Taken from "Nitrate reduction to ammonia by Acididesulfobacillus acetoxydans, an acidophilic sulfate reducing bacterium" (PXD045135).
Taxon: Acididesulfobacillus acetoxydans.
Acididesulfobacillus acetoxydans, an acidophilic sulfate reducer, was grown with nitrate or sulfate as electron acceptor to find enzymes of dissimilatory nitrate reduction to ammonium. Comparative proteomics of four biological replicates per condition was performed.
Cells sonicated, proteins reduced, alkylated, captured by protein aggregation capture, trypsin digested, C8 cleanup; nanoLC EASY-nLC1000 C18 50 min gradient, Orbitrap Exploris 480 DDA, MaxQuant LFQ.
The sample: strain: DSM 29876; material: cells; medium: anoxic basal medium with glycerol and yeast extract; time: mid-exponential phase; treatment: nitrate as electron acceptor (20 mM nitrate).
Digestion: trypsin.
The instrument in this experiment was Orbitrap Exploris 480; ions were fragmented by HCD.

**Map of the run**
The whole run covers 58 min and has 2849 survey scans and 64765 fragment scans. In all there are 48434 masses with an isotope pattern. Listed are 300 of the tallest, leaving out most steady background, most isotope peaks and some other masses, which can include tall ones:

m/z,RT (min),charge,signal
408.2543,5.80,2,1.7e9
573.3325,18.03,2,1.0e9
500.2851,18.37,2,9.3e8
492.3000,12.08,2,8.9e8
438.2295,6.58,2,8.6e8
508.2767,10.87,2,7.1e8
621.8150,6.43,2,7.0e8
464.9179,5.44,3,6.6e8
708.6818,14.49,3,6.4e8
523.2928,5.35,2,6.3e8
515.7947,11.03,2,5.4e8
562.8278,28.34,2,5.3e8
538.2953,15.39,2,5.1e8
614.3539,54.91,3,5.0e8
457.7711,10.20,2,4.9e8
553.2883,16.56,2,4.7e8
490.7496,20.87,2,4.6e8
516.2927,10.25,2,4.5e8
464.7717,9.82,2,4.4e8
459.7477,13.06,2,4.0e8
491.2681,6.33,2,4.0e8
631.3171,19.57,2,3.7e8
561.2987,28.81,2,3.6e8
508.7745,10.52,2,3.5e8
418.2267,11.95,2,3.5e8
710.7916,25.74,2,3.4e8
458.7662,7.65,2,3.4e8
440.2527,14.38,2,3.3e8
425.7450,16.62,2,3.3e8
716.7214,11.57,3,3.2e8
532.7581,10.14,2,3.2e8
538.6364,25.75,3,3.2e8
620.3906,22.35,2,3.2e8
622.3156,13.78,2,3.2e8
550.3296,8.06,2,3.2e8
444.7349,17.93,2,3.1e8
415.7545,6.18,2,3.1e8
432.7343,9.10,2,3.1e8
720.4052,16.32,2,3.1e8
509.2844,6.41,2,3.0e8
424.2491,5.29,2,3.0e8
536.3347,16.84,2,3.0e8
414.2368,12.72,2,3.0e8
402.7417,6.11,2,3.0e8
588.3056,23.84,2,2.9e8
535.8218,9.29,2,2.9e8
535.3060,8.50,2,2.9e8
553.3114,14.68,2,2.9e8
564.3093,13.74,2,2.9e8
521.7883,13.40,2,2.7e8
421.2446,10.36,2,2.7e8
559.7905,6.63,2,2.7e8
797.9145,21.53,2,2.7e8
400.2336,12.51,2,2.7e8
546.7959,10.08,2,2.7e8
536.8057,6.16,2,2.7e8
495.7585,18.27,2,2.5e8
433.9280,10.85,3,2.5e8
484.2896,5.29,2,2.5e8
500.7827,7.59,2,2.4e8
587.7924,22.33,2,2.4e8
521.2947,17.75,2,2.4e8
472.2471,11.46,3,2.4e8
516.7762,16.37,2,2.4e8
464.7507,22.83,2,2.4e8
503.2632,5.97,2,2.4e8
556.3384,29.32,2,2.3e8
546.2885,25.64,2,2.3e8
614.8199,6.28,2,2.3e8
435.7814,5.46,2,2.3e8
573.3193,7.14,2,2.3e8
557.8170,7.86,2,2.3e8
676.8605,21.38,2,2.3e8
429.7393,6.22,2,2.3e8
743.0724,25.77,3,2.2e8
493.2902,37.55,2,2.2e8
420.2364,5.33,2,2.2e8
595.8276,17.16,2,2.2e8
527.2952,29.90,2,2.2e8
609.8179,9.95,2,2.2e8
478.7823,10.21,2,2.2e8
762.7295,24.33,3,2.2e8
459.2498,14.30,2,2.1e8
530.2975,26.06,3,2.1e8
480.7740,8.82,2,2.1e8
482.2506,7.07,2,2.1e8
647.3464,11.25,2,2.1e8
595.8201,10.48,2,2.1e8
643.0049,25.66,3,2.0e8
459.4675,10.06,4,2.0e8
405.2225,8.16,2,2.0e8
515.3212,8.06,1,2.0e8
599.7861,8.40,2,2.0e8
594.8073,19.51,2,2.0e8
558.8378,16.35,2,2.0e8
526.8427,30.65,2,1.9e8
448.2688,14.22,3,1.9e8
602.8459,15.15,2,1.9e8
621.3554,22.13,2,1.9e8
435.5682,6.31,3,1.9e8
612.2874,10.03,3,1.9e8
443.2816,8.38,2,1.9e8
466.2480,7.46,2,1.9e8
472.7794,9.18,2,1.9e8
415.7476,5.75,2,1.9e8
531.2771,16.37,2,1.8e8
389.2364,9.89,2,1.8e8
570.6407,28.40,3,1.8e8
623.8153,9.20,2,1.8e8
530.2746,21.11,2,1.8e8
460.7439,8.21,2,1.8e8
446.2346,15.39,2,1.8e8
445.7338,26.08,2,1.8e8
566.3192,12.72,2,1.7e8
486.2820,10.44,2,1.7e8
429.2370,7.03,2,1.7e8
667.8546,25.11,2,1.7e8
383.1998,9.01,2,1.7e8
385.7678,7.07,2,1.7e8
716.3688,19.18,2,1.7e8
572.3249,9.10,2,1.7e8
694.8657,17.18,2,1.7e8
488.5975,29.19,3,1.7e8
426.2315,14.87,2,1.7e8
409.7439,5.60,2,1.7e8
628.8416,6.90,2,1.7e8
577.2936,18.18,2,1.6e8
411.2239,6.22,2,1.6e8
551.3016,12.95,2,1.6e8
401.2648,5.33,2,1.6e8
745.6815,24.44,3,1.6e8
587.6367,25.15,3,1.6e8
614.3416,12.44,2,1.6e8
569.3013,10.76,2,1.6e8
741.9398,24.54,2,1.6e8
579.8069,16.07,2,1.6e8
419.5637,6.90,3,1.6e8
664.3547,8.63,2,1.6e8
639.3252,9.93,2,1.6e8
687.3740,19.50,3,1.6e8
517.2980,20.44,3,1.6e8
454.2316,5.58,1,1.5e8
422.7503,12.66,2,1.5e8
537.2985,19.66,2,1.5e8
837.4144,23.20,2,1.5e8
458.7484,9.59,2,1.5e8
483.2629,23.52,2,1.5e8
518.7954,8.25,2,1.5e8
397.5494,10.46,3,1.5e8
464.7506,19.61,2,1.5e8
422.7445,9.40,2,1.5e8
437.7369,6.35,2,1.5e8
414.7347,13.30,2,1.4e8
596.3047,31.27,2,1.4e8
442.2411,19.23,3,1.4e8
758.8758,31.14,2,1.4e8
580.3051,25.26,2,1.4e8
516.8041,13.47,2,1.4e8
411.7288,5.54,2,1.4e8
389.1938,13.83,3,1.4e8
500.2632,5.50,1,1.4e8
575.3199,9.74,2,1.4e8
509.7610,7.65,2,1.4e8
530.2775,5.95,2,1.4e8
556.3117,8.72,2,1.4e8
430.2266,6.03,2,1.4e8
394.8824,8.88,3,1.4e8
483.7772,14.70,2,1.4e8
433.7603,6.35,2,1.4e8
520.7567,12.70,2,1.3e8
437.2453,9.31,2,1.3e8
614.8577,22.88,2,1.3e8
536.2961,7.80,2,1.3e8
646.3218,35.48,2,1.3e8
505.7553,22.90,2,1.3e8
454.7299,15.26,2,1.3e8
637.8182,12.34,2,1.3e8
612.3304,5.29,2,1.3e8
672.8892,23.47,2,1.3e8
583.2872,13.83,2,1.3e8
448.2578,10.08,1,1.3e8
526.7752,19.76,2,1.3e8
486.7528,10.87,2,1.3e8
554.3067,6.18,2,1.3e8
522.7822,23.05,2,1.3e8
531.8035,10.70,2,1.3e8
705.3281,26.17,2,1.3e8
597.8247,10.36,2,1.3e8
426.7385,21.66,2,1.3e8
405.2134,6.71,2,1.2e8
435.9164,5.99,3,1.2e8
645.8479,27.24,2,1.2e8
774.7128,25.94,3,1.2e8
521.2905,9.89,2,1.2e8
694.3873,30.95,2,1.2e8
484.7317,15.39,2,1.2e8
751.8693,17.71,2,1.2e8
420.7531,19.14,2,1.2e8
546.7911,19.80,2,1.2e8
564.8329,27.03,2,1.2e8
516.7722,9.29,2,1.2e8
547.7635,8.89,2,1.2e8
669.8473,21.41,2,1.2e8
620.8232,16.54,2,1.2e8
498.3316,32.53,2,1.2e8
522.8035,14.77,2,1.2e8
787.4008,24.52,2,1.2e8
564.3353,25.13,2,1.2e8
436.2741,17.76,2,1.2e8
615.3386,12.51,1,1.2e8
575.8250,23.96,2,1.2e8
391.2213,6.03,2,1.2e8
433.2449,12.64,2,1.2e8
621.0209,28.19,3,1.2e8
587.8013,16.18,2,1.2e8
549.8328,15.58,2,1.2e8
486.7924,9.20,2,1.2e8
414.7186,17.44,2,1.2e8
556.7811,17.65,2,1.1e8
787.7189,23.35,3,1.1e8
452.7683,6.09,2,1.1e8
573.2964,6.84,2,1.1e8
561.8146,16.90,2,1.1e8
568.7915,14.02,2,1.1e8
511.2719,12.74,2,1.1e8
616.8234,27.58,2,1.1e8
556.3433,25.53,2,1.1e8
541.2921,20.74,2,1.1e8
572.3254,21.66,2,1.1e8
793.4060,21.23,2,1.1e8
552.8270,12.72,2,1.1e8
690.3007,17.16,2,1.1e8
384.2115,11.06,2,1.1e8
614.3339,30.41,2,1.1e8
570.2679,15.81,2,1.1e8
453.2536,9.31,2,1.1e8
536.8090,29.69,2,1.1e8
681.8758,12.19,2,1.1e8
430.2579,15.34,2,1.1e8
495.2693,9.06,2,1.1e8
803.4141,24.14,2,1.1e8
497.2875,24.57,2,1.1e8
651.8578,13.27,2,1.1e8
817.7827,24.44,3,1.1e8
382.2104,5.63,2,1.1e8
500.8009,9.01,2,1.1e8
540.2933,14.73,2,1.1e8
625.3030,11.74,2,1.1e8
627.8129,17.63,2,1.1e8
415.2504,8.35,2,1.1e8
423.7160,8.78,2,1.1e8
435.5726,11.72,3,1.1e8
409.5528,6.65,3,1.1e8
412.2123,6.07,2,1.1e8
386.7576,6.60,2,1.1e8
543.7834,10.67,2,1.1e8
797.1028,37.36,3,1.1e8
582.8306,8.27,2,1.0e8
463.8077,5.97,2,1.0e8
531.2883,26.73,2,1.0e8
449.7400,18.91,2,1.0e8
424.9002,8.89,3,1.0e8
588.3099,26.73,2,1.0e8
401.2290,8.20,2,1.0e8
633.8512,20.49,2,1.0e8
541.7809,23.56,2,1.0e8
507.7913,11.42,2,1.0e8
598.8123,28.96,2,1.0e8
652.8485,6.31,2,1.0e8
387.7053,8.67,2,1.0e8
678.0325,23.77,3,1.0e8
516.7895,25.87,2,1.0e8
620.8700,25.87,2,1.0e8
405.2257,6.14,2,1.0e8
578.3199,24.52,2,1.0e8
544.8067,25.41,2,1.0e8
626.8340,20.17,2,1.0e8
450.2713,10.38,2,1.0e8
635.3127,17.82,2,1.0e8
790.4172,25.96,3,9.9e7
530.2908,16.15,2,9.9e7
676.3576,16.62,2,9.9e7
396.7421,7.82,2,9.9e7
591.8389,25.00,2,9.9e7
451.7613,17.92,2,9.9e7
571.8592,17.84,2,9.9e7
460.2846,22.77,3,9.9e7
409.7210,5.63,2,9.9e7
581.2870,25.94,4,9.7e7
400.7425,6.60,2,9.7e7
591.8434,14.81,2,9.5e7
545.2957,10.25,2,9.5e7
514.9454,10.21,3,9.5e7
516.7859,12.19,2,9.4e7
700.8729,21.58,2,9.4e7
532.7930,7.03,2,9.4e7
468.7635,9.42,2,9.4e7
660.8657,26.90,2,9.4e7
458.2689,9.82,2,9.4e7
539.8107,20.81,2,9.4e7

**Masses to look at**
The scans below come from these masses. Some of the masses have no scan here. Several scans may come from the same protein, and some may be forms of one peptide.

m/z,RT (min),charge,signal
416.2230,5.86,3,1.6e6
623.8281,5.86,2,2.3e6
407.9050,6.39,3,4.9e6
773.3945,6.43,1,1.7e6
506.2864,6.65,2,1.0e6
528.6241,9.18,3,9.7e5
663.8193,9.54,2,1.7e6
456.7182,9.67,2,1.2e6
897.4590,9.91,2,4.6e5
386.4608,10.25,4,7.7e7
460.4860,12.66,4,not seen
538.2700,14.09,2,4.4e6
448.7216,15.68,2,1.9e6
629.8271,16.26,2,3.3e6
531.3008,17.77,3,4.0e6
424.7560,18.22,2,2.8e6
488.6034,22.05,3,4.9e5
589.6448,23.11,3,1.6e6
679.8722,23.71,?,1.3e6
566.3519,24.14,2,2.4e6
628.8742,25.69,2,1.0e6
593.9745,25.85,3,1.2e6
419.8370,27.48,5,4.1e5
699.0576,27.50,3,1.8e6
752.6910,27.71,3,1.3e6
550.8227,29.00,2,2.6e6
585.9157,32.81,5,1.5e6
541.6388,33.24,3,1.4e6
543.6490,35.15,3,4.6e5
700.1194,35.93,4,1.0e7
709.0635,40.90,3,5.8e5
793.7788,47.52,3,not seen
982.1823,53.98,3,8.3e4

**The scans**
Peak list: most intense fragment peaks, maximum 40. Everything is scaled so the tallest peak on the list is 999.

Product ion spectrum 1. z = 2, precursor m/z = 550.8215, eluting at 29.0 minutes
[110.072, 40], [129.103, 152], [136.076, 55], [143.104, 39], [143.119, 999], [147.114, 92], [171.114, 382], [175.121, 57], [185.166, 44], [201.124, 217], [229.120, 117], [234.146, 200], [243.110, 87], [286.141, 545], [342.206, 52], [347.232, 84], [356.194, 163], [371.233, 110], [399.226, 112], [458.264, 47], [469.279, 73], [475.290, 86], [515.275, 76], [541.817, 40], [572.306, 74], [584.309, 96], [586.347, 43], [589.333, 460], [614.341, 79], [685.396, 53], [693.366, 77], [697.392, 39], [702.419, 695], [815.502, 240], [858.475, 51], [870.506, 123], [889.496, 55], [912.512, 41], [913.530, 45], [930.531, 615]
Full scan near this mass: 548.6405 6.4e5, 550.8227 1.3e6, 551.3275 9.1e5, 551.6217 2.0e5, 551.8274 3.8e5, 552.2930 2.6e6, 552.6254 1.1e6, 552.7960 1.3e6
Explained peaks:
147.114,y1
234.146,y2
347.232,y3
475.290,y4
589.333,y5
702.419,y6
815.502,y7
930.531,y8
171.114,b2
286.141,b3
399.226,b4
129.103,y1-H2O
458.264,y4-NH3
572.306,y5-NH3
685.396,y6-NH3
912.512,y8-H2O
143.119,a2
371.233,a4
541.817,p-H2O++
201.124,internal-IS
229.120,internal-LD
243.110,internal-NQ
342.206,internal-LDI
356.194,internal-LNQ
469.279,internal-ILNQ
Candidates, best first:
- GLDILNQISK, almost certain, 99%
From: PIN domain protein (DEACI_0696, A0A8S0XV71)

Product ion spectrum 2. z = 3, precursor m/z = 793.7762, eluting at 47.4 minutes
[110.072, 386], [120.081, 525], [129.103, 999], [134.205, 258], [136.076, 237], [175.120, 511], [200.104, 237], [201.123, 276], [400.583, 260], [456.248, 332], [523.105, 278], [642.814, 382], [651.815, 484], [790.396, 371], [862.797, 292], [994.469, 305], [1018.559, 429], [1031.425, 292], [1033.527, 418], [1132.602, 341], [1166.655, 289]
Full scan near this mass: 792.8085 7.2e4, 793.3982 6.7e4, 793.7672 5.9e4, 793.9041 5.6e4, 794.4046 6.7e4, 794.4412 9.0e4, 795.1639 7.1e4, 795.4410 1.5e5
Explained peaks: none made
Candidates, best first: not identified

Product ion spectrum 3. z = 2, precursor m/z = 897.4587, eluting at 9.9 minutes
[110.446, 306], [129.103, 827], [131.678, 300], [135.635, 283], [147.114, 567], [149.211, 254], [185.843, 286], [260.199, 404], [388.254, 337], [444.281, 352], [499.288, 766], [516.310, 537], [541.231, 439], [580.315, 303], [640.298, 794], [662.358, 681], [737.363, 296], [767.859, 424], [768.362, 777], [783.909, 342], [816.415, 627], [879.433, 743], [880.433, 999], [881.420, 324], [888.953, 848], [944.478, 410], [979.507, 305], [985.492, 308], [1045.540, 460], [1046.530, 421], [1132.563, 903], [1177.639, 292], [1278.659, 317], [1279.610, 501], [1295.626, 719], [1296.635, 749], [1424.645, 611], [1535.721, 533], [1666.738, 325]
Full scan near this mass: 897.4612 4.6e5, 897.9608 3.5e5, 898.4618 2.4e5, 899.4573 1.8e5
Explained peaks:
147.114,y1
260.199,y2
388.254,y3
516.310,y4
816.415,y7
944.478,y8
1045.540,y9
1132.563,y10
1295.626,y11
1424.645,y12
499.288,b4
662.358,b5
767.859,b13++
129.103,y1-H2O
1535.721,y13-NH3
768.362,y13-NH3++
888.953,p-NH3++
1296.635,y11 isotope
Candidates, best first:
- KLQEYSTQANDQQIK, almost certain, 99%
From: Ferritin-related protein (DEACI_2869, A0A8S0XC94)

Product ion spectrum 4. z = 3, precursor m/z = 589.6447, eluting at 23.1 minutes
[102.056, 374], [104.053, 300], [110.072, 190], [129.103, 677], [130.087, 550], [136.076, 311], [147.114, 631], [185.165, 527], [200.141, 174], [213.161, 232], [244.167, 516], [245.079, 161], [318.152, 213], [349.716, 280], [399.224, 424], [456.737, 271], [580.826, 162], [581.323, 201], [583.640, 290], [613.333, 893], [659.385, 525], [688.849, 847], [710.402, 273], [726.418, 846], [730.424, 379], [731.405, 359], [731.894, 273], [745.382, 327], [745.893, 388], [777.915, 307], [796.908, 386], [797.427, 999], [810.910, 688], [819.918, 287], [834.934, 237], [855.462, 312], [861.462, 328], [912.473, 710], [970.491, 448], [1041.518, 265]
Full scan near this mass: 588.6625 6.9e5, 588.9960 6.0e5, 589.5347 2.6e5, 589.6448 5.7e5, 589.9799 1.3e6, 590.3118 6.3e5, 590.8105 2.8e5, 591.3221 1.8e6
Explained peaks:
147.114,y1
710.402,y5
399.224,y6++
912.473,y7
456.737,y7++
1041.518,y8
213.161,b2
613.333,b5
726.418,b6
855.462,b7
970.491,b8
688.849,b11++
810.910,b13++
129.103,y1-H2O
130.087,y1-NH3
185.165,a2
583.640,p-H2O+++
245.079,internal-DE
102.056,immonium E
104.053,immonium M
136.076,immonium Y
Candidates, best first:
- VIRDELEDSYRLMK, almost certain, 99%
From: HTH ArsR-type DNA-binding domain protein (DEACI_2871, A0A8S0W425)
Looks chimeric with: GIM[Oxidation]MAGGGSLLR, charge 2, m/z 589.81; its peaks: b3 318.152, y7 659.385, y8 730.424, y9 861.462

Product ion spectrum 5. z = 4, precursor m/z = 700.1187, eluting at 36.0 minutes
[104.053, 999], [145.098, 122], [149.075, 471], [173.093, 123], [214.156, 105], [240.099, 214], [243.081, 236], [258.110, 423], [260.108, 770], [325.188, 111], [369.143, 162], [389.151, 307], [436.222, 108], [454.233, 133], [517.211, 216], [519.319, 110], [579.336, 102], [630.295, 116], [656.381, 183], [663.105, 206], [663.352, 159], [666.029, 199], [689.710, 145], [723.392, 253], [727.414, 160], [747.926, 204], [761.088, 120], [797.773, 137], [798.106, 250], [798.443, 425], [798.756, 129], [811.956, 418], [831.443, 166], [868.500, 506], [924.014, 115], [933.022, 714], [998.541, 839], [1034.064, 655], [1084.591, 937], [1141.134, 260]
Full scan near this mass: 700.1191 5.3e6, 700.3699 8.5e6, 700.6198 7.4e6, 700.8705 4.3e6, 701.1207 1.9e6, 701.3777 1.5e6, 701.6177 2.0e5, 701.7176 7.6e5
Explained peaks:
519.319,y5
656.381,y6
727.414,y7
747.926,y14++
811.956,y15++
868.500,y16++
579.336,y16+++
933.022,y17++
998.541,y18++
666.029,y18+++
1034.064,y19++
689.710,y19+++
1084.591,y20++
723.392,y20+++
1141.134,y21++
761.088,y21+++
260.108,b2
389.151,b3
517.211,b4
630.295,b5
924.014,y17-H2O++
243.081,b2-NH3
145.098,internal-TA-CO
173.093,internal-TA
240.099,internal-QE-H2O
258.110,internal-QE
104.053,immonium M
Candidates, best first:
- MQEQITAMELQNLREAIAAHTLSAK, almost certain, 99%
From: Ferritin-related protein (DEACI_2869, A0A8S0XC94)

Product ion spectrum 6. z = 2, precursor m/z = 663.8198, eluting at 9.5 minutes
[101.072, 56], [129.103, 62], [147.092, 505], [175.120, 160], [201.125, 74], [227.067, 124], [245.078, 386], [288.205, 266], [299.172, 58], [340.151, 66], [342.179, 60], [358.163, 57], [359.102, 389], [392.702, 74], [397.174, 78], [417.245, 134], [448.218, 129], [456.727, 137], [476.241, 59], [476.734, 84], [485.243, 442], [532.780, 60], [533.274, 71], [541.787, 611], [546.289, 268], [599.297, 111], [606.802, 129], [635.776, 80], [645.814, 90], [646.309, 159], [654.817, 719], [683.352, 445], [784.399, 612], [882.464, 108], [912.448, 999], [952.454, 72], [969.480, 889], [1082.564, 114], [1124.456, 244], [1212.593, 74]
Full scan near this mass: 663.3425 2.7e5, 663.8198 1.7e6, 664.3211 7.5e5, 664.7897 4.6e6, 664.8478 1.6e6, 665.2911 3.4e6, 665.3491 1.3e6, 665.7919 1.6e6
Explained peaks:
175.120,y1
288.205,y2
417.245,y3
546.289,y4
683.352,y5
342.179,y5++
784.399,y6
392.702,y6++
912.448,y7
456.727,y7++
969.480,y8
485.243,y8++
1082.564,y9
541.787,y9++
599.297,y10++
245.078,b2
358.163,b3
448.218,y7-NH3++
952.454,y8-NH3
476.241,y8-H2O++
476.734,y8-NH3++
532.780,y9-H2O++
533.274,y9-NH3++
227.067,b2-H2O
340.151,b3-H2O
397.174,b4-H2O
654.817,p-H2O++
299.172,internal-IGQ
101.072,immonium Q
Candidates, best first:
- EDIGQTHEELR, almost certain, 99%
From: VWA containing CoxE protein (DEACI_0221, A0A8S0W9V6)

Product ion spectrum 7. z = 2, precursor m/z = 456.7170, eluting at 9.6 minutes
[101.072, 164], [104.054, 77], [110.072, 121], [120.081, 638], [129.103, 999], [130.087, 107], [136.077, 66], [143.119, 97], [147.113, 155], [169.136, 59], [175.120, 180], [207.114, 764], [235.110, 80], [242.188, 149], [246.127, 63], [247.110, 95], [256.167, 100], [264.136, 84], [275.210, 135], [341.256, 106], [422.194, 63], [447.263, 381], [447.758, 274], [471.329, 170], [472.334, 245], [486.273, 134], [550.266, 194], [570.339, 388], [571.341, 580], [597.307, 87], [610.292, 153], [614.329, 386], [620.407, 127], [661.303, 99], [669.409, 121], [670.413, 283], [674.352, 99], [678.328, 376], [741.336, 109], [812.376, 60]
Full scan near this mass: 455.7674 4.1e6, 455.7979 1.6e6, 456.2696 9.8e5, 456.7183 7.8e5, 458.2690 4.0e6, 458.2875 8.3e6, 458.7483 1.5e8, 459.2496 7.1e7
Explained peaks:
175.120,y1
550.266,y4
678.328,y5
235.110,b2
614.329,y5-CH4SO
661.303,y5-NH3
207.114,a2
101.072,immonium Q
104.054,immonium M
120.081,immonium F
Candidates, best first:
- SFQEM[Oxidation]VR, highly likely, 95%
From: VWA containing CoxE protein (DEACI_0221, A0A8S0W9V6)

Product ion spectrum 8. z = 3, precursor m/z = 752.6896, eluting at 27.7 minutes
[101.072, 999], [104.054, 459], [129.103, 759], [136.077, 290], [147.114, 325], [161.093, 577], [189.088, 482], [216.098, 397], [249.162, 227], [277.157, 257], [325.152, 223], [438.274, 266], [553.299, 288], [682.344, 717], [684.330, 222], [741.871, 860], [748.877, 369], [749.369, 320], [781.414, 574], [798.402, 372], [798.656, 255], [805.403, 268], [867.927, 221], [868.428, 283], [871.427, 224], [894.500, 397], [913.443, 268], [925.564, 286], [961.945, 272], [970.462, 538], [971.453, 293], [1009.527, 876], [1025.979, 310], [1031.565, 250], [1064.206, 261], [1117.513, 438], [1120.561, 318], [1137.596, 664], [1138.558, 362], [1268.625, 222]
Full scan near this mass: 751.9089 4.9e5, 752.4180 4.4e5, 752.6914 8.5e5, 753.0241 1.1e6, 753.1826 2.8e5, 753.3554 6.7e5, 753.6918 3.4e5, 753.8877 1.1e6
Explained peaks:
147.114,y1
438.274,y3
553.299,y4
277.157,y4++
682.344,y5
781.414,y6
894.500,y7
1009.527,y8
1137.596,y9
1268.625,y10
805.403,y13++
913.443,y15++
970.462,y16++
189.088,b2
129.103,y1-H2O
1120.561,y9-NH3
961.945,y16-NH3++
1025.979,y17-NH3++
161.093,a2
216.098,internal-SQ
101.072,immonium Q
104.054,immonium M
136.077,immonium Y
Candidates, best first:
- TSQNSELNNMQDLVEDYKK, almost certain, 99%
From: Keratin, type II cytoskeletal 2 epidermal (KRT2, P35908, Homo sapiens) (or a close relative), a common contaminant

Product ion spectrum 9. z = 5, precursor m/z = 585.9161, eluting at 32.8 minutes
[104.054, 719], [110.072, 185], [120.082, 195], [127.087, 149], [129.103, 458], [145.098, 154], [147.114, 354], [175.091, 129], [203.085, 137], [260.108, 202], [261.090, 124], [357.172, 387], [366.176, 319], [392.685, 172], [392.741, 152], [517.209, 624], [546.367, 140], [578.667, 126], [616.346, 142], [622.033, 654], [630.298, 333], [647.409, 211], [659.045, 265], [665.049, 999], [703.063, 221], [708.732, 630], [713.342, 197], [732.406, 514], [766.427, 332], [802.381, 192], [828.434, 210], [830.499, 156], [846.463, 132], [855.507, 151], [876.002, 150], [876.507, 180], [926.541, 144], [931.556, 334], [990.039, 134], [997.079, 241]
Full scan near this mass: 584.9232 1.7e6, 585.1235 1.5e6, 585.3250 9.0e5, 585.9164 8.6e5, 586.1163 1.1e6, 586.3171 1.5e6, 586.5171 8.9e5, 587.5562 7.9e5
Against scan 5, the neutral mass is about 128.10 Da heavier. Shared peaks include that scan's b2, b4 and b5. Shifted by that mass, divided by the ion's charge: scan 5's y5 to 647.409 (y6 here), y7 to 855.507 (y8 here), y15++ to 876.002 (y16++ here), y16+++ to 622.033 (y17+++ here), y17++ to 997.079 (y18++ here).
Explained peaks:
147.114,y1
145.098,y4+++
546.367,y5
647.409,y6
392.741,y7++
855.507,y8
926.541,y9
876.002,y16++
622.033,y17+++
997.079,y18++
665.049,y18+++
708.732,y19+++
732.406,y20+++
846.463,y23+++
260.108,b2
517.209,b4
630.298,b5
802.381,b7
129.103,y1-H2O
713.342,b6-H2O
175.091,internal-AM-CO
203.085,internal-AM
261.090,internal-ME
104.054,immonium M
110.072,immonium H
876.507,y16++ isotope
Candidates, best first:
- MQEQITAMELQNLREAIAAHTLSAKK, almost certain, 99%
From: Ferritin-related protein (DEACI_2869, A0A8S0XC94)

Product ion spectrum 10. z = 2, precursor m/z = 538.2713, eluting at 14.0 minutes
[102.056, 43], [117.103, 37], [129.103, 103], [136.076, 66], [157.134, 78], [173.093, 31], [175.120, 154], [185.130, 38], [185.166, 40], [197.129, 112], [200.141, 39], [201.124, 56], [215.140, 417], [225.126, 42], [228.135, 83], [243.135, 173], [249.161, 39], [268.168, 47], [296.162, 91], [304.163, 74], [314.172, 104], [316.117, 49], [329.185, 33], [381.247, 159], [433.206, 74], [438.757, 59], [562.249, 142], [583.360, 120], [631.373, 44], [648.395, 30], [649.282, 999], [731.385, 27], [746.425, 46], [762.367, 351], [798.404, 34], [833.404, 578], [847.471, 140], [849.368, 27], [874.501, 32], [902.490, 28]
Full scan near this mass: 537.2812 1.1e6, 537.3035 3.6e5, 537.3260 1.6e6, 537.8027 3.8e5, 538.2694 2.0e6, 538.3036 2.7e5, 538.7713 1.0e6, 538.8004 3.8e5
Explained peaks:
175.120,y1
304.163,y2
433.206,y3
562.249,y4
649.282,y5
762.367,y6
833.404,y7
243.135,b2
314.172,b3
225.126,b2-H2O
296.162,b3-H2O
102.056,a1
215.140,a2
157.134,internal-LA-CO
185.130,internal-LA
201.124,internal-LS
Candidates, best first:
- ELALSEEER, almost certain, 99%
From: VWA containing CoxE protein (DEACI_0221, A0A8S0W9V6)

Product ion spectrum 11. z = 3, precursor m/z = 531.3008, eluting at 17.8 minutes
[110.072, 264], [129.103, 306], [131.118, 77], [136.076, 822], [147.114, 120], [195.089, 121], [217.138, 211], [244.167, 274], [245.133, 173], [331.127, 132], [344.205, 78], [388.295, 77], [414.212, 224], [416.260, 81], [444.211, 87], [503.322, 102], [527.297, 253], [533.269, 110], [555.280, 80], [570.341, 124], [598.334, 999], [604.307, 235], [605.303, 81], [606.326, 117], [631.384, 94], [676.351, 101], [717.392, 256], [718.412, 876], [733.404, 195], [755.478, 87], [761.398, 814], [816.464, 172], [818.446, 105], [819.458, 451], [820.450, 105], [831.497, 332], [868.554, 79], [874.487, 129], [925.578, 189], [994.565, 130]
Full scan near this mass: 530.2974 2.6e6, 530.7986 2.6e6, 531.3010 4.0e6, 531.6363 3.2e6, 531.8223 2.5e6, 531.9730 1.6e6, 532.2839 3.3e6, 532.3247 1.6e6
Explained peaks:
147.114,y1
388.295,y3
503.322,y4
631.384,y5
718.412,y6
831.497,y7
994.565,y8
414.212,b3
527.297,b4
598.334,b5
761.398,b6
874.487,b7
129.103,y1-H2O
570.341,a5
733.404,a6
331.127,internal-SQD
444.211,internal-LSQD
136.076,immonium Y
Candidates, best first:
- RQELAYLSQDLKK, almost certain, 99%
From: VWA containing CoxE protein (DEACI_0221, A0A8S0W9V6)

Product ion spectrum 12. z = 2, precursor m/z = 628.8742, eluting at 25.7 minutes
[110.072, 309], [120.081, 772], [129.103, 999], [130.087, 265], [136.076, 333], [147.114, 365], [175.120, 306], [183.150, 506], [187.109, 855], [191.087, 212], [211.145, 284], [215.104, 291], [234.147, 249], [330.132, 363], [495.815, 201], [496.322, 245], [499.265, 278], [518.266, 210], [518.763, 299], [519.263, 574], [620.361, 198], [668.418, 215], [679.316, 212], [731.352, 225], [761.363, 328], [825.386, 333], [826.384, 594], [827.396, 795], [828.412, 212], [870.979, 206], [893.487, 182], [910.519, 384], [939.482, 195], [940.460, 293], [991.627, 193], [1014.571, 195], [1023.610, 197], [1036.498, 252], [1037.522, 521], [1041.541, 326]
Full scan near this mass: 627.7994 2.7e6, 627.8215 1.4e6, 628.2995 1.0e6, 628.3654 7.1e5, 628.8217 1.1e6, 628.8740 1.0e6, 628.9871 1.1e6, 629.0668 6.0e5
Explained peaks:
147.114,y1
234.147,y2
668.418,b6
910.519,b8
1023.610,b9
129.103,y1-H2O
130.087,y1-NH3
893.487,b8-NH3
620.361,p-NH3++
Candidates, best first:
- RGLDILNQISK, highly likely, 90%
From: PIN domain protein (DEACI_0696, A0A8S0XV71)

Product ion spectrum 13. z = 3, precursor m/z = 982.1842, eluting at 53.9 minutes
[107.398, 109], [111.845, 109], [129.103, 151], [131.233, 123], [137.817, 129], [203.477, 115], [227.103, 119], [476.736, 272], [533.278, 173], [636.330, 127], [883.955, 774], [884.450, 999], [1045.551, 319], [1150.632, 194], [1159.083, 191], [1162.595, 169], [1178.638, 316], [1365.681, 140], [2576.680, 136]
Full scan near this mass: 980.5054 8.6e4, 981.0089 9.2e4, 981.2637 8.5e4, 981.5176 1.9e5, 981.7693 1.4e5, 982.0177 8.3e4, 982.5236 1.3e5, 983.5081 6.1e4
Explained peaks:
1045.551,y9
883.955,y17++
476.736,b8++
533.278,b9++
1178.638,b10
1150.632,a10
884.450,y17++ isotope
Candidates, best first:
- HRLGEDFPLLPPGEANGVLSEVEEAIR, about even, 60%
From: VWA containing CoxE protein (DEACI_0221, A0A8S0W9V6), if the peptide is right

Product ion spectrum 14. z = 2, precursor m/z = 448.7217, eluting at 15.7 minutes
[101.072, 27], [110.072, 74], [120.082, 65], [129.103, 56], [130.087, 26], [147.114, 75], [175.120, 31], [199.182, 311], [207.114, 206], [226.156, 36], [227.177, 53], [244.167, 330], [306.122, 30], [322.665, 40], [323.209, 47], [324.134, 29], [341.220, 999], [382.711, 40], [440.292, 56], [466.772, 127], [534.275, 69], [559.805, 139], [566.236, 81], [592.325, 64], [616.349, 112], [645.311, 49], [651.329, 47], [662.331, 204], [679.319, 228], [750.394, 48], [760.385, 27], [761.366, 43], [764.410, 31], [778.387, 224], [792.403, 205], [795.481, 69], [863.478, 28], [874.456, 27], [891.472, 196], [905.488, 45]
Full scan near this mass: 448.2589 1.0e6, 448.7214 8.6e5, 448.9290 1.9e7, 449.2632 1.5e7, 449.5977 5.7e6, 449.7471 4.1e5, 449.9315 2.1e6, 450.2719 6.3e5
Against scan 7, the neutral mass is about 15.99 Da lighter. Recurring here: that scan's y1. Moved by the same mass: that scan's y4 to 534.275, y5 to 662.331.
Explained peaks:
175.120,y1
534.275,y4
662.331,y5
645.311,y5-NH3
322.665,y5-H2O++
207.114,a2
101.072,immonium Q
120.082,immonium F
Candidates, best first:
- SFQEMVR, highly likely, 90%
From: VWA containing CoxE protein (DEACI_0221, A0A8S0W9V6)

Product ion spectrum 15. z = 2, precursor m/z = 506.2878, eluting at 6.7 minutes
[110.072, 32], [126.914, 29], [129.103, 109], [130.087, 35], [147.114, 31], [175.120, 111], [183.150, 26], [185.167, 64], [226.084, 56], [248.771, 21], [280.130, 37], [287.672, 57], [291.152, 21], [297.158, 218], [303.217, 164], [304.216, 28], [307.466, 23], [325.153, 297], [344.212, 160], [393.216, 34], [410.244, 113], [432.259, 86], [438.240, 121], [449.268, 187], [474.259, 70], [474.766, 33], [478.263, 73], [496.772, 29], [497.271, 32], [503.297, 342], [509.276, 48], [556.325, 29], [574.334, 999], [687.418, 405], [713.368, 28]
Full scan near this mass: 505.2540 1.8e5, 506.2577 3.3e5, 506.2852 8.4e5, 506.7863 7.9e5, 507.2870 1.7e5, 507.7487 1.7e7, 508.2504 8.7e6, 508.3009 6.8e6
Explained peaks:
175.120,y1
303.217,y2
432.259,y3
503.297,y4
574.334,y5
287.672,y5++
687.418,y6
344.212,y6++
226.084,b2
325.153,b3
438.240,b4
509.276,b5
556.325,y5-H2O
297.158,a3
410.244,a4
Candidates, best first:
- [Glu->pyro-Glu]-ENVIAAEKR, more likely than not, 75%
From: HTH ArsR-type DNA-binding domain protein (DEACI_2871, A0A8S0W425), if the peptide is right

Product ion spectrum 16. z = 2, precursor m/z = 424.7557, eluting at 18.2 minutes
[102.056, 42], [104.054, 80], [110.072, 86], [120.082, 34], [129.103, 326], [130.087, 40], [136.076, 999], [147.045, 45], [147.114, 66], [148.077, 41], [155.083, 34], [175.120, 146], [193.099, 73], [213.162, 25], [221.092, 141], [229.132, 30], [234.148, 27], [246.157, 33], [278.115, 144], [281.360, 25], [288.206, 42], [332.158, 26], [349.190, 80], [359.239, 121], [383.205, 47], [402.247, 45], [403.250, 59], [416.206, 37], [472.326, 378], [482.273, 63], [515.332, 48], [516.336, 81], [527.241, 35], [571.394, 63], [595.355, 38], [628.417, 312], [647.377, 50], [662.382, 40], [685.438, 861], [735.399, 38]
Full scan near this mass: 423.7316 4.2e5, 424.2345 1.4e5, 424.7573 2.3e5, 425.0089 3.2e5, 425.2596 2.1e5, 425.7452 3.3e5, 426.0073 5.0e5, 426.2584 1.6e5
Explained peaks:
175.120,y1
246.157,y2
359.239,y3
472.326,y4
571.394,y5
628.417,y6
685.438,y7
221.092,b2
278.115,b3
229.132,y2-NH3
193.099,a2
213.162,internal-VL
136.076,immonium Y
Candidates, best first:
- YGGVLLAR, almost certain, 99%
From: VWA containing CoxE protein (DEACI_0221, A0A8S0W9V6)

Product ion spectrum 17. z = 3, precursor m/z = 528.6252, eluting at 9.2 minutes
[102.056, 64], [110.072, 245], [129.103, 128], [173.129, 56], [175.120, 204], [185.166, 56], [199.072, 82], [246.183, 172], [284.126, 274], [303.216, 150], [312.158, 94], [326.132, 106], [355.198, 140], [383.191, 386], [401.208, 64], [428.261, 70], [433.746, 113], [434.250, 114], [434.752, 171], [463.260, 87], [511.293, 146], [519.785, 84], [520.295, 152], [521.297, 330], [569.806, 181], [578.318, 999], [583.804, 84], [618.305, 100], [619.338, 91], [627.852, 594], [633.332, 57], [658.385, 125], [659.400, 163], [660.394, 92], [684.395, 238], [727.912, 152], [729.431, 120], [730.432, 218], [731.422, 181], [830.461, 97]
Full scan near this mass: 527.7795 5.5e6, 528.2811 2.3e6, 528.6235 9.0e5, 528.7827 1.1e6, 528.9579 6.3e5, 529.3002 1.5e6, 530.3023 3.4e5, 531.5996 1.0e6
Explained peaks:
175.120,y1
428.261,y7++
521.297,y9++
578.318,y10++
627.852,y11++
684.395,y12++
727.912,y13++
569.806,y10-NH3++
619.338,y11-NH3++
199.072,b2-H2O
312.158,b3-H2O
102.056,a1
Candidates, best first:
- ESLVNGEEGRKPLR, almost certain, 99%
From: Oxidoreductase domain protein (DEACI_3301, A0A8S0WHE0)

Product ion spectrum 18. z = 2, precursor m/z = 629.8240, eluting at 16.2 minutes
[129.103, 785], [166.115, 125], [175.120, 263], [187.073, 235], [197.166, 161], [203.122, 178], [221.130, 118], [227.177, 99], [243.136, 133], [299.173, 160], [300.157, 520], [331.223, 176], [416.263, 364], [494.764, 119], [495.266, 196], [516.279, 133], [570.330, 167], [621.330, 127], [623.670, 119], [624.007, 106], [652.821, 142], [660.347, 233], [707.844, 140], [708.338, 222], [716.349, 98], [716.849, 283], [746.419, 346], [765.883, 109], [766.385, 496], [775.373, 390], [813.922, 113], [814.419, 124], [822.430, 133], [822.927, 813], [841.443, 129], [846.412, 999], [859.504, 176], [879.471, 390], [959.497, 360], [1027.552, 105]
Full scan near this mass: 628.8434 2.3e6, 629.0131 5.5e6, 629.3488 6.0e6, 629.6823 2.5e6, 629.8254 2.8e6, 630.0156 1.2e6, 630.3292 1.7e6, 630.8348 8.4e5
Explained peaks:
175.120,y1
660.347,y7
775.373,y8
846.412,y9
959.497,y10
187.073,b2
300.157,b3
Candidates, best first:
- DALIADSAQAAGR, almost certain, 99%
From: Major facilitator superfamily transporter (DEACI_2100, A0A8S0VX05)

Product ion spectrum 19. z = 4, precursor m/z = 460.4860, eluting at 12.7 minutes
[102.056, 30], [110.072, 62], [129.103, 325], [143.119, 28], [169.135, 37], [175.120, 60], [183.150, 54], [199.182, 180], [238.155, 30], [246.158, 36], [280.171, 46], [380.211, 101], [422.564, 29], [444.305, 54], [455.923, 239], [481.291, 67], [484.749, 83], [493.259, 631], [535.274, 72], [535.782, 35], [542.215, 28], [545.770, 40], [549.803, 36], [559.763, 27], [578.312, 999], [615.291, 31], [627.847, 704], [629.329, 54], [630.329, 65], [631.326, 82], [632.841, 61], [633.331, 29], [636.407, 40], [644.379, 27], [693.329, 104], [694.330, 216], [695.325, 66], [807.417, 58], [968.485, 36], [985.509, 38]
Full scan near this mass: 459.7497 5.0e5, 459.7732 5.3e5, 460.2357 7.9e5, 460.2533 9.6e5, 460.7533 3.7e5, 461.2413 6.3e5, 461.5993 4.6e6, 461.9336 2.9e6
Explained peaks:
175.120,y1
493.259,y5
Candidates, best first:
- SISISVAGGGGGFGAAGGFGGR, about even, 60%
From: Keratin, type II cytoskeletal 2 epidermal (KRT2, P35908, Homo sapiens) (or a close relative), a common contaminant, if the peptide is right

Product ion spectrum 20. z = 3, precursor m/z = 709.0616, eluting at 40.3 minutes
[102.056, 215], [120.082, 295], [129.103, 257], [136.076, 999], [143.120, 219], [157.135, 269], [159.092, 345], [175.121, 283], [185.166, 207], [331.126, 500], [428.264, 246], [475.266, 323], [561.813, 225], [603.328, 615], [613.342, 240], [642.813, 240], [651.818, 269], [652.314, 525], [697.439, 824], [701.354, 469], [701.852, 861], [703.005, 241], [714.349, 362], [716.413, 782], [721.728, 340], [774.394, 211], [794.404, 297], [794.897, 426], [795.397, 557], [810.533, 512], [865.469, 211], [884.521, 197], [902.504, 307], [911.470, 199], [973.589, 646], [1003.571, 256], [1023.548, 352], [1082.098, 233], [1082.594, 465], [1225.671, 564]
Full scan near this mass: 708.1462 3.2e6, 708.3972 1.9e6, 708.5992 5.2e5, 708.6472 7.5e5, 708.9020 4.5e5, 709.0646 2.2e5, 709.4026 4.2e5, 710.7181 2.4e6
Explained peaks:
175.121,y1
475.266,y5
603.328,y6
716.413,y7
902.504,y9
1003.571,y10
714.349,b6
1023.548,b9
561.813,b10++
884.521,y9-H2O
120.082,immonium F
Candidates, best first:
- FMGQHIPVLVTSVLQTAAGR, highly likely, 90%
From: PIN domain protein (DEACI_0696, A0A8S0XV71)

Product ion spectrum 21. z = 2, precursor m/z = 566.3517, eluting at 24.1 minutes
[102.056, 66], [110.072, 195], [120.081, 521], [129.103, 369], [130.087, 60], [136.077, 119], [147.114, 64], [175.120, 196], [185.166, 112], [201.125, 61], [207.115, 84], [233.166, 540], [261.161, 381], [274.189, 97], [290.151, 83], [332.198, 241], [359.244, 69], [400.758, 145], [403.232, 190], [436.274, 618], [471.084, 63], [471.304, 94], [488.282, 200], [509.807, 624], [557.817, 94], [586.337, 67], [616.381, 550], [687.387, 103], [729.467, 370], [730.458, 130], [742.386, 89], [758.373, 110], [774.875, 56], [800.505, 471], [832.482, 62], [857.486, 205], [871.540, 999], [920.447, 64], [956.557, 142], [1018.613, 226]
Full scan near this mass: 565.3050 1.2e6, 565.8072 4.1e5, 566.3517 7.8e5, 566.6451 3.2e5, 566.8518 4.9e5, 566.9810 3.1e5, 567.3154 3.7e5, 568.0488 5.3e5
Explained peaks:
175.120,y1
359.244,y3
488.282,y4
616.381,y5
729.467,y6
800.505,y7
400.758,y7++
871.540,y8
436.274,y8++
1018.613,y9
509.807,y9++
261.161,b2
332.198,b3
403.232,b4
233.166,a2
290.151,internal-FAA
102.056,immonium E
120.081,immonium F
Candidates, best first:
- IFAAIKELAR, almost certain, 99%
From: HIT hydrolase, diadenosine tetraphosphate hydrolase (DEACI_1269, A0A8S0WAI7)

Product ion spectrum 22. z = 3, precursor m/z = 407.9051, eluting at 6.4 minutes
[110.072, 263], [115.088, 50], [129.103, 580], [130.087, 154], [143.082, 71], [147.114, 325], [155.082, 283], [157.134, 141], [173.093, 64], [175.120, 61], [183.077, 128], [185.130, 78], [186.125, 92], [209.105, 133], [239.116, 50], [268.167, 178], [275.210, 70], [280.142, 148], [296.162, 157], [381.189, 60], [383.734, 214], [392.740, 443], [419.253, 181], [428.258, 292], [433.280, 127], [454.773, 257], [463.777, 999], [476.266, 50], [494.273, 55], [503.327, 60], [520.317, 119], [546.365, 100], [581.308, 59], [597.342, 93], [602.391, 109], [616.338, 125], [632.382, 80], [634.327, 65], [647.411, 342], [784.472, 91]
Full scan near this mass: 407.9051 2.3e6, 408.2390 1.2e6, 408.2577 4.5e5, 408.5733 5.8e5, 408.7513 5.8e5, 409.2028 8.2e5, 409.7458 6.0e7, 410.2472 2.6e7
Compared with scan 9, the neutral mass is about 1703.85 Da lighter. Shared peaks include scan 9's y1, y5, y6 and y7++.
Explained peaks:
147.114,y1
275.210,y2
433.280,y4
546.365,y5
647.411,y6
784.472,y7
392.740,y7++
428.258,y8++
463.777,y9++
520.317,y10++
183.077,b2
296.162,b3
129.103,y1-H2O
130.087,y1-NH3
383.734,y7-H2O++
419.253,y8-H2O++
454.773,y9-H2O++
155.082,a2
268.167,a3
115.088,internal-AA-CO
143.082,internal-AA
157.134,internal-AI-CO
185.130,internal-AI
209.105,internal-AH
239.116,internal-HT
280.142,internal-AAH
381.189,internal-AAHT
110.072,immonium H
Candidates, best first:
- [Glu->pyro-Glu]-EAIAAHTLSAKK, more likely than not, 75%
From: Ferritin-related protein (DEACI_2869, A0A8S0XC94), if the peptide is right

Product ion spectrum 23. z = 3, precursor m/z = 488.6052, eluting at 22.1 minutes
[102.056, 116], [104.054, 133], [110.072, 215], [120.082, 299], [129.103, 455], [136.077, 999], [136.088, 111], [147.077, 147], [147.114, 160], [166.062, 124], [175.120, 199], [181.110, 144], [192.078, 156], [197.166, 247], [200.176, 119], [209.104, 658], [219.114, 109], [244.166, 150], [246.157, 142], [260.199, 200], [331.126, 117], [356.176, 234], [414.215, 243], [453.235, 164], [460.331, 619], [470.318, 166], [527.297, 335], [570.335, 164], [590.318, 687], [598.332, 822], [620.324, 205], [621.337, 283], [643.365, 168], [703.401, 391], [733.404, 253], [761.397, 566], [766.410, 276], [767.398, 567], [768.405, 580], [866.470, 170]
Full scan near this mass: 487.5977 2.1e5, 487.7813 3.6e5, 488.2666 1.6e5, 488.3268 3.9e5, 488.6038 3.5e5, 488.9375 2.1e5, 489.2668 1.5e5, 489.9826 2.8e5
Compared with scan 11, the neutral mass is about 128.09 Da lighter. The peaks in common include scan 11's b3, b4, b5, b6 and y1. Shifted by that mass: that scan's y6 to 590.318 (y5 here), y7 to 703.401 (y6 here), y8 to 866.470 (y7 here).
Explained peaks:
147.114,y1
260.199,y2
590.318,y5
703.401,y6
866.470,y7
414.215,b3
527.297,b4
598.332,b5
761.397,b6
129.103,y1-H2O
733.404,a6
331.126,internal-SQD
102.056,immonium E
136.077,immonium Y
Candidates, best first:
- RQELAYLSQDLK, almost certain, 99%
From: VWA containing CoxE protein (DEACI_0221, A0A8S0W9V6)

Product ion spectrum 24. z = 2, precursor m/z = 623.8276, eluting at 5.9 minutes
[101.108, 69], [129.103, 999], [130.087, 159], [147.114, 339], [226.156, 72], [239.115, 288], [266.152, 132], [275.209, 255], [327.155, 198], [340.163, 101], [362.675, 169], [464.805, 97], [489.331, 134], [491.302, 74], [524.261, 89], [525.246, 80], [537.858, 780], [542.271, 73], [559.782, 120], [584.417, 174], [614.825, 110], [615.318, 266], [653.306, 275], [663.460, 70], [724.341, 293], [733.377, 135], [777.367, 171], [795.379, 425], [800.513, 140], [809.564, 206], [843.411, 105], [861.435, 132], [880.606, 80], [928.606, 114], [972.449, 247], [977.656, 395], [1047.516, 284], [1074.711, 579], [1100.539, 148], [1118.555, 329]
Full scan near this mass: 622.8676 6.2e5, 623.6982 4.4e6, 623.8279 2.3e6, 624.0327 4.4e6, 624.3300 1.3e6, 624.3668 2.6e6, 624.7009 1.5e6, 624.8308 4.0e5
Explained peaks:
147.114,y1
275.209,y2
733.377,y6
861.435,y7
1047.516,y8
524.261,y8++
1118.555,y9
559.782,y9++
843.411,b7
972.449,b8
1100.539,b9
129.103,y1-H2O
130.087,y1-NH3
101.108,a1
614.825,p-H2O++
615.318,p-NH3++
Candidates, best first:
- KAWQEEAEKK, almost certain, 99%
From: VWA containing CoxE protein (DEACI_0221, A0A8S0W9V6)
Looks chimeric with: THTANQAAPPAPKPIVKK, charge 3, m/z 623.70; its peaks: b2 239.115, b3 340.163, b5 525.246, y5 584.417, b6 653.306, b7 724.341, b8 795.379, y7 809.564, y8 880.606, y9 977.656, y10 1074.711

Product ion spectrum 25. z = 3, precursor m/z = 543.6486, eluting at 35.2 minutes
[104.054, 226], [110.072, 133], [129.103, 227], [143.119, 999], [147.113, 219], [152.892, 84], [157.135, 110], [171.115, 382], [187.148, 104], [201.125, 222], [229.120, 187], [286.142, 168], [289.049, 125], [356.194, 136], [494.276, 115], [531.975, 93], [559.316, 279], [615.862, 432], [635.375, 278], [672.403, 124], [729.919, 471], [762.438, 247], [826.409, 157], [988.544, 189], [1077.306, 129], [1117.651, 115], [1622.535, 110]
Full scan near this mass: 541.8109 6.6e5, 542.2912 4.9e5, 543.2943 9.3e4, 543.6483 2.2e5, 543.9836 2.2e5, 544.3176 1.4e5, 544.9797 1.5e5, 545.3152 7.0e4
Relative to scan 1, the neutral mass is about 528.30 Da heavier. The peaks in common include that scan's b2, b3 and y1. Shifted by that mass: that scan's y2 to 762.438 (y7 here).
Explained peaks:
147.113,y1
762.438,y7
559.316,y10++
615.862,y11++
672.403,y12++
729.919,y13++
171.115,b2
286.142,b3
129.103,y1-H2O
201.125,y4-NH3++
143.119,a2
229.120,internal-LD
356.194,internal-LNQ
Candidates, best first:
- GLDILNQISKETGIK, highly likely, 90%
From: PIN domain protein (DEACI_0696, A0A8S0XV71)

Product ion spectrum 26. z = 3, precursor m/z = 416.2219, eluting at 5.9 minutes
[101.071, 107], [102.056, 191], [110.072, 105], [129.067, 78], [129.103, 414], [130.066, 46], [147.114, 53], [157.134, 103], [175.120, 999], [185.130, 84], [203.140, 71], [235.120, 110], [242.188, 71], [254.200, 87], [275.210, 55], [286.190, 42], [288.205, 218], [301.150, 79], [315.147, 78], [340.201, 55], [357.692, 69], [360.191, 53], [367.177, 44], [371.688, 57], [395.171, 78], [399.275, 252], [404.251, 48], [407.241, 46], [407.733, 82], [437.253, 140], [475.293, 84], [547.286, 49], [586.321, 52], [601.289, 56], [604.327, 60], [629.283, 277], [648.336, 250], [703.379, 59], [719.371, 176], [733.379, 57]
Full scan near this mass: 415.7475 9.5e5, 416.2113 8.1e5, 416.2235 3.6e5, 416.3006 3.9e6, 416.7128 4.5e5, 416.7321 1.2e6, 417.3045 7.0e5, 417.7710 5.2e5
The same neutral mass as scan 24, at another charge and at about the same time. The peaks in common include scan 24's y1, y2 and y6.
Explained peaks:
147.114,y1
275.210,y2
404.251,y3
475.293,y4
604.327,y5
733.379,y6
129.103,y1-H2O
586.321,y5-H2O
101.071,immonium Q
102.056,immonium E
Candidates, best first:
- KAWQEEAEKK, highly likely, 90%
From: VWA containing CoxE protein (DEACI_0221, A0A8S0W9V6)

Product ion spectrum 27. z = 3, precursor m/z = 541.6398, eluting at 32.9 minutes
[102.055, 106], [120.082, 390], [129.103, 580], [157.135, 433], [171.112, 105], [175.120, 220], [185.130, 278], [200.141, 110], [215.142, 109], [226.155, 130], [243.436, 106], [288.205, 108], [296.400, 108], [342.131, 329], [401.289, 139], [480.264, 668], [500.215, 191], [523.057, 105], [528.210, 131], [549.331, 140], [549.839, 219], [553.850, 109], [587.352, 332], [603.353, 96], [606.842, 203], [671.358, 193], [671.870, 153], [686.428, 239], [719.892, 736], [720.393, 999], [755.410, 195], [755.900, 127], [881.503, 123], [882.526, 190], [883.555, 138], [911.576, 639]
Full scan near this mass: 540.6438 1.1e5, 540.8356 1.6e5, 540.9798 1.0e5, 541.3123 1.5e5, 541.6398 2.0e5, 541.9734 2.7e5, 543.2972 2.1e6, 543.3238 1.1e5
Explained peaks:
175.120,y1
288.205,y2
401.289,y3
587.352,y5
686.428,y6
911.576,y8
549.331,y9++
606.842,y10++
671.358,y11++
719.892,y12++
480.264,y12+++
755.410,y13++
185.130,b2
157.135,a2
171.112,internal-VA
226.155,internal-PK
342.131,internal-PED
528.210,internal-PEDW
102.055,immonium E
720.393,y12++ isotope
Candidates, best first:
- IAPEDWPKVADLIR, almost certain, 99%
From: VWA containing CoxE protein (DEACI_0221, A0A8S0W9V6)

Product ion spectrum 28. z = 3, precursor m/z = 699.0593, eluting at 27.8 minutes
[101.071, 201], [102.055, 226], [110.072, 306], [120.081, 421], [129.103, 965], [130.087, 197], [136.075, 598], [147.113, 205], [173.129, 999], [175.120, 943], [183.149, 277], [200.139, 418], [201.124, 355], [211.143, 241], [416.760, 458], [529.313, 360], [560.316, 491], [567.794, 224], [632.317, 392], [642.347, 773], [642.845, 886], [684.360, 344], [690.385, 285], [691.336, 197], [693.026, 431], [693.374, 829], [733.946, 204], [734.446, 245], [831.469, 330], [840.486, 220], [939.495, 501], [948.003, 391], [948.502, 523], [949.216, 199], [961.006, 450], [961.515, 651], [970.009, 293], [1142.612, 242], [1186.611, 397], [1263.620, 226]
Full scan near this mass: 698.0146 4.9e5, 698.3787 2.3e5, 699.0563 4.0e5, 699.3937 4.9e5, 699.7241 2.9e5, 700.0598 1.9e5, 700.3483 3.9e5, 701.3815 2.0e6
Explained peaks:
175.120,y1
416.760,y7++
733.946,y12++
948.003,y16++
201.124,b2
567.794,b10++
1263.620,b11
632.317,b11++
961.006,b17++
831.469,y14-NH3++
939.495,y16-NH3++
173.129,a2
693.374,p-NH3+++
102.055,immonium E
110.072,immonium H
120.081,immonium F
734.446,y12++ isotope
948.502,y16++ isotope
961.515,b17++ isotope
Candidates, best first:
- TVSEPDRHLVEFAGLLRR, highly likely, 90%
From: VWA containing CoxE protein (DEACI_0221, A0A8S0W9V6)

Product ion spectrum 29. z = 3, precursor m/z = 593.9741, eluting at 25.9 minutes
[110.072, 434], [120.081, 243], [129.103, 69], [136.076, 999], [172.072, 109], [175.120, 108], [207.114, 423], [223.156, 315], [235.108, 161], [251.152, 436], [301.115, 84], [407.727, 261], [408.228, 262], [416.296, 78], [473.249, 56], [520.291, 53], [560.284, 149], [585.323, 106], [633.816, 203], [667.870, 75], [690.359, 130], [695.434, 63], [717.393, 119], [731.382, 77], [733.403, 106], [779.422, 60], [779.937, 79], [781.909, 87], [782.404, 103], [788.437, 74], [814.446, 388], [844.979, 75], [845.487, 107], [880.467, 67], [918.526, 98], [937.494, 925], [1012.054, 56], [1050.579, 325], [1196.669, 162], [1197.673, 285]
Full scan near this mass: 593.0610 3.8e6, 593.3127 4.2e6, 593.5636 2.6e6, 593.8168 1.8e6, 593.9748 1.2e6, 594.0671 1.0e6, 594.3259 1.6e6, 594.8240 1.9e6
Explained peaks:
175.120,y1
779.422,y6
560.284,y9++
633.816,y10++
690.359,y11++
120.081,immonium F
136.076,immonium Y
Candidates, best first:
- EGTLIFPQDAVYDRR, highly likely, 90%
From: Metallo-beta-lactamase superfamily (DEACI_0210, A0A8S0WKT2)
Looks chimeric with: HLGFFLGGPSR, charge 2, m/z 594.32; its peaks: b2 251.152, y5 473.249, y7 733.403, y8 880.467, y9 937.494, y10 1050.579

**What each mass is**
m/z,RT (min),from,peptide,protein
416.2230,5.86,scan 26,KAWQEEAEKK,VWA containing CoxE protein (A0A8S0W9V6)
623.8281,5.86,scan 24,KAWQEEAEKK,VWA containing CoxE protein (A0A8S0W9V6)
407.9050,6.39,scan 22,[Glu->pyro-Glu]-EAIAAHTLSAKK (uncertain),"Ferritin-related protein (A0A8S0XC94), if the peptide is right"
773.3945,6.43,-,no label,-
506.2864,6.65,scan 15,[Glu->pyro-Glu]-ENVIAAEKR (uncertain),"HTH ArsR-type DNA-binding domain protein (A0A8S0W425), if the peptide is right"
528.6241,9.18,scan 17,ESLVNGEEGRKPLR,Oxidoreductase domain protein (A0A8S0WHE0)
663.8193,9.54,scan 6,EDIGQTHEELR,VWA containing CoxE protein (A0A8S0W9V6)
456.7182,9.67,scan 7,SFQEM[Oxidation]VR,VWA containing CoxE protein (A0A8S0W9V6)
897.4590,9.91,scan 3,KLQEYSTQANDQQIK,Ferritin-related protein (A0A8S0XC94)
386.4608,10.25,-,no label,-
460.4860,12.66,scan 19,SISISVAGGGGGFGAAGGFGGR (uncertain),"KRT2 of Homo sapiens (or a close relative), a contaminant, if the peptide is right"
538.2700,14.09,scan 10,ELALSEEER,VWA containing CoxE protein (A0A8S0W9V6)
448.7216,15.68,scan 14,SFQEMVR,VWA containing CoxE protein (A0A8S0W9V6)
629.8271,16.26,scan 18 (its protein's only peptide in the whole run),DALIADSAQAAGR,Major facilitator superfamily transporter (A0A8S0VX05) (rests on one peptide)
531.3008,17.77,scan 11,RQELAYLSQDLKK,VWA containing CoxE protein (A0A8S0W9V6)
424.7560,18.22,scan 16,YGGVLLAR,VWA containing CoxE protein (A0A8S0W9V6)
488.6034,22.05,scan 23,RQELAYLSQDLK,VWA containing CoxE protein (A0A8S0W9V6)
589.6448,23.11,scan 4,VIRDELEDSYRLMK,HTH ArsR-type DNA-binding domain protein (A0A8S0W425)
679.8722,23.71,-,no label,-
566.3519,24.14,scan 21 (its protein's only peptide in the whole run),IFAAIKELAR,"HIT hydrolase, diadenosine tetraphosphate hydrolase (A0A8S0WAI7) (rests on one peptide)"
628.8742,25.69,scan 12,RGLDILNQISK,PIN domain protein (A0A8S0XV71)
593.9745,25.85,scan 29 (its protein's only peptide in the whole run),EGTLIFPQDAVYDRR,Metallo-beta-lactamase superfamily (A0A8S0WKT2) (rests on one peptide)
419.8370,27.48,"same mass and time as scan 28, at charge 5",TVSEPDRHLVEFAGLLRR,VWA containing CoxE protein (A0A8S0W9V6)
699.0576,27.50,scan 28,TVSEPDRHLVEFAGLLRR,VWA containing CoxE protein (A0A8S0W9V6)
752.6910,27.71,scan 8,TSQNSELNNMQDLVEDYKK,"KRT2 of Homo sapiens (or a close relative), a contaminant"
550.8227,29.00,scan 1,GLDILNQISK,PIN domain protein (A0A8S0XV71)
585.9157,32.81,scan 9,MQEQITAMELQNLREAIAAHTLSAKK,Ferritin-related protein (A0A8S0XC94)
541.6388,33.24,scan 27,IAPEDWPKVADLIR,VWA containing CoxE protein (A0A8S0W9V6)
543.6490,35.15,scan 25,GLDILNQISKETGIK,PIN domain protein (A0A8S0XV71)
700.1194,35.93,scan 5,MQEQITAMELQNLREAIAAHTLSAK,Ferritin-related protein (A0A8S0XC94)
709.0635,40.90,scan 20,FMGQHIPVLVTSVLQTAAGR,PIN domain protein (A0A8S0XV71)
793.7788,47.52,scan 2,no label,-
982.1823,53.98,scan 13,HRLGEDFPLLPPGEANGVLSEVEEAIR (uncertain),"VWA containing CoxE protein (A0A8S0W9V6), if the peptide is right"

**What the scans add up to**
- Scans 1, 12, 20 and 25: 4 peptides of PIN domain protein (DEACI_0696, A0A8S0XV71). These scans cover residues 233-248 and 347-366 of its 393 residues.
- Scans 3, 5 and 9: 3 peptides of Ferritin-related protein (DEACI_2869, A0A8S0XC94). These scans cover residues 1-40 of its 62 residues. Scan 22 may belong here too.
- Scans 6, 7, 10, 11, 14, 16, 23, 24, 26, 27 and 28: 9 peptides of VWA containing CoxE protein (DEACI_0221, A0A8S0W9V6). These scans cover residues 3-20, 81-90, 96-106, 111-119, 198-224, 259-266 and 330-336 of its 445 residues. Scan 13 may belong here too.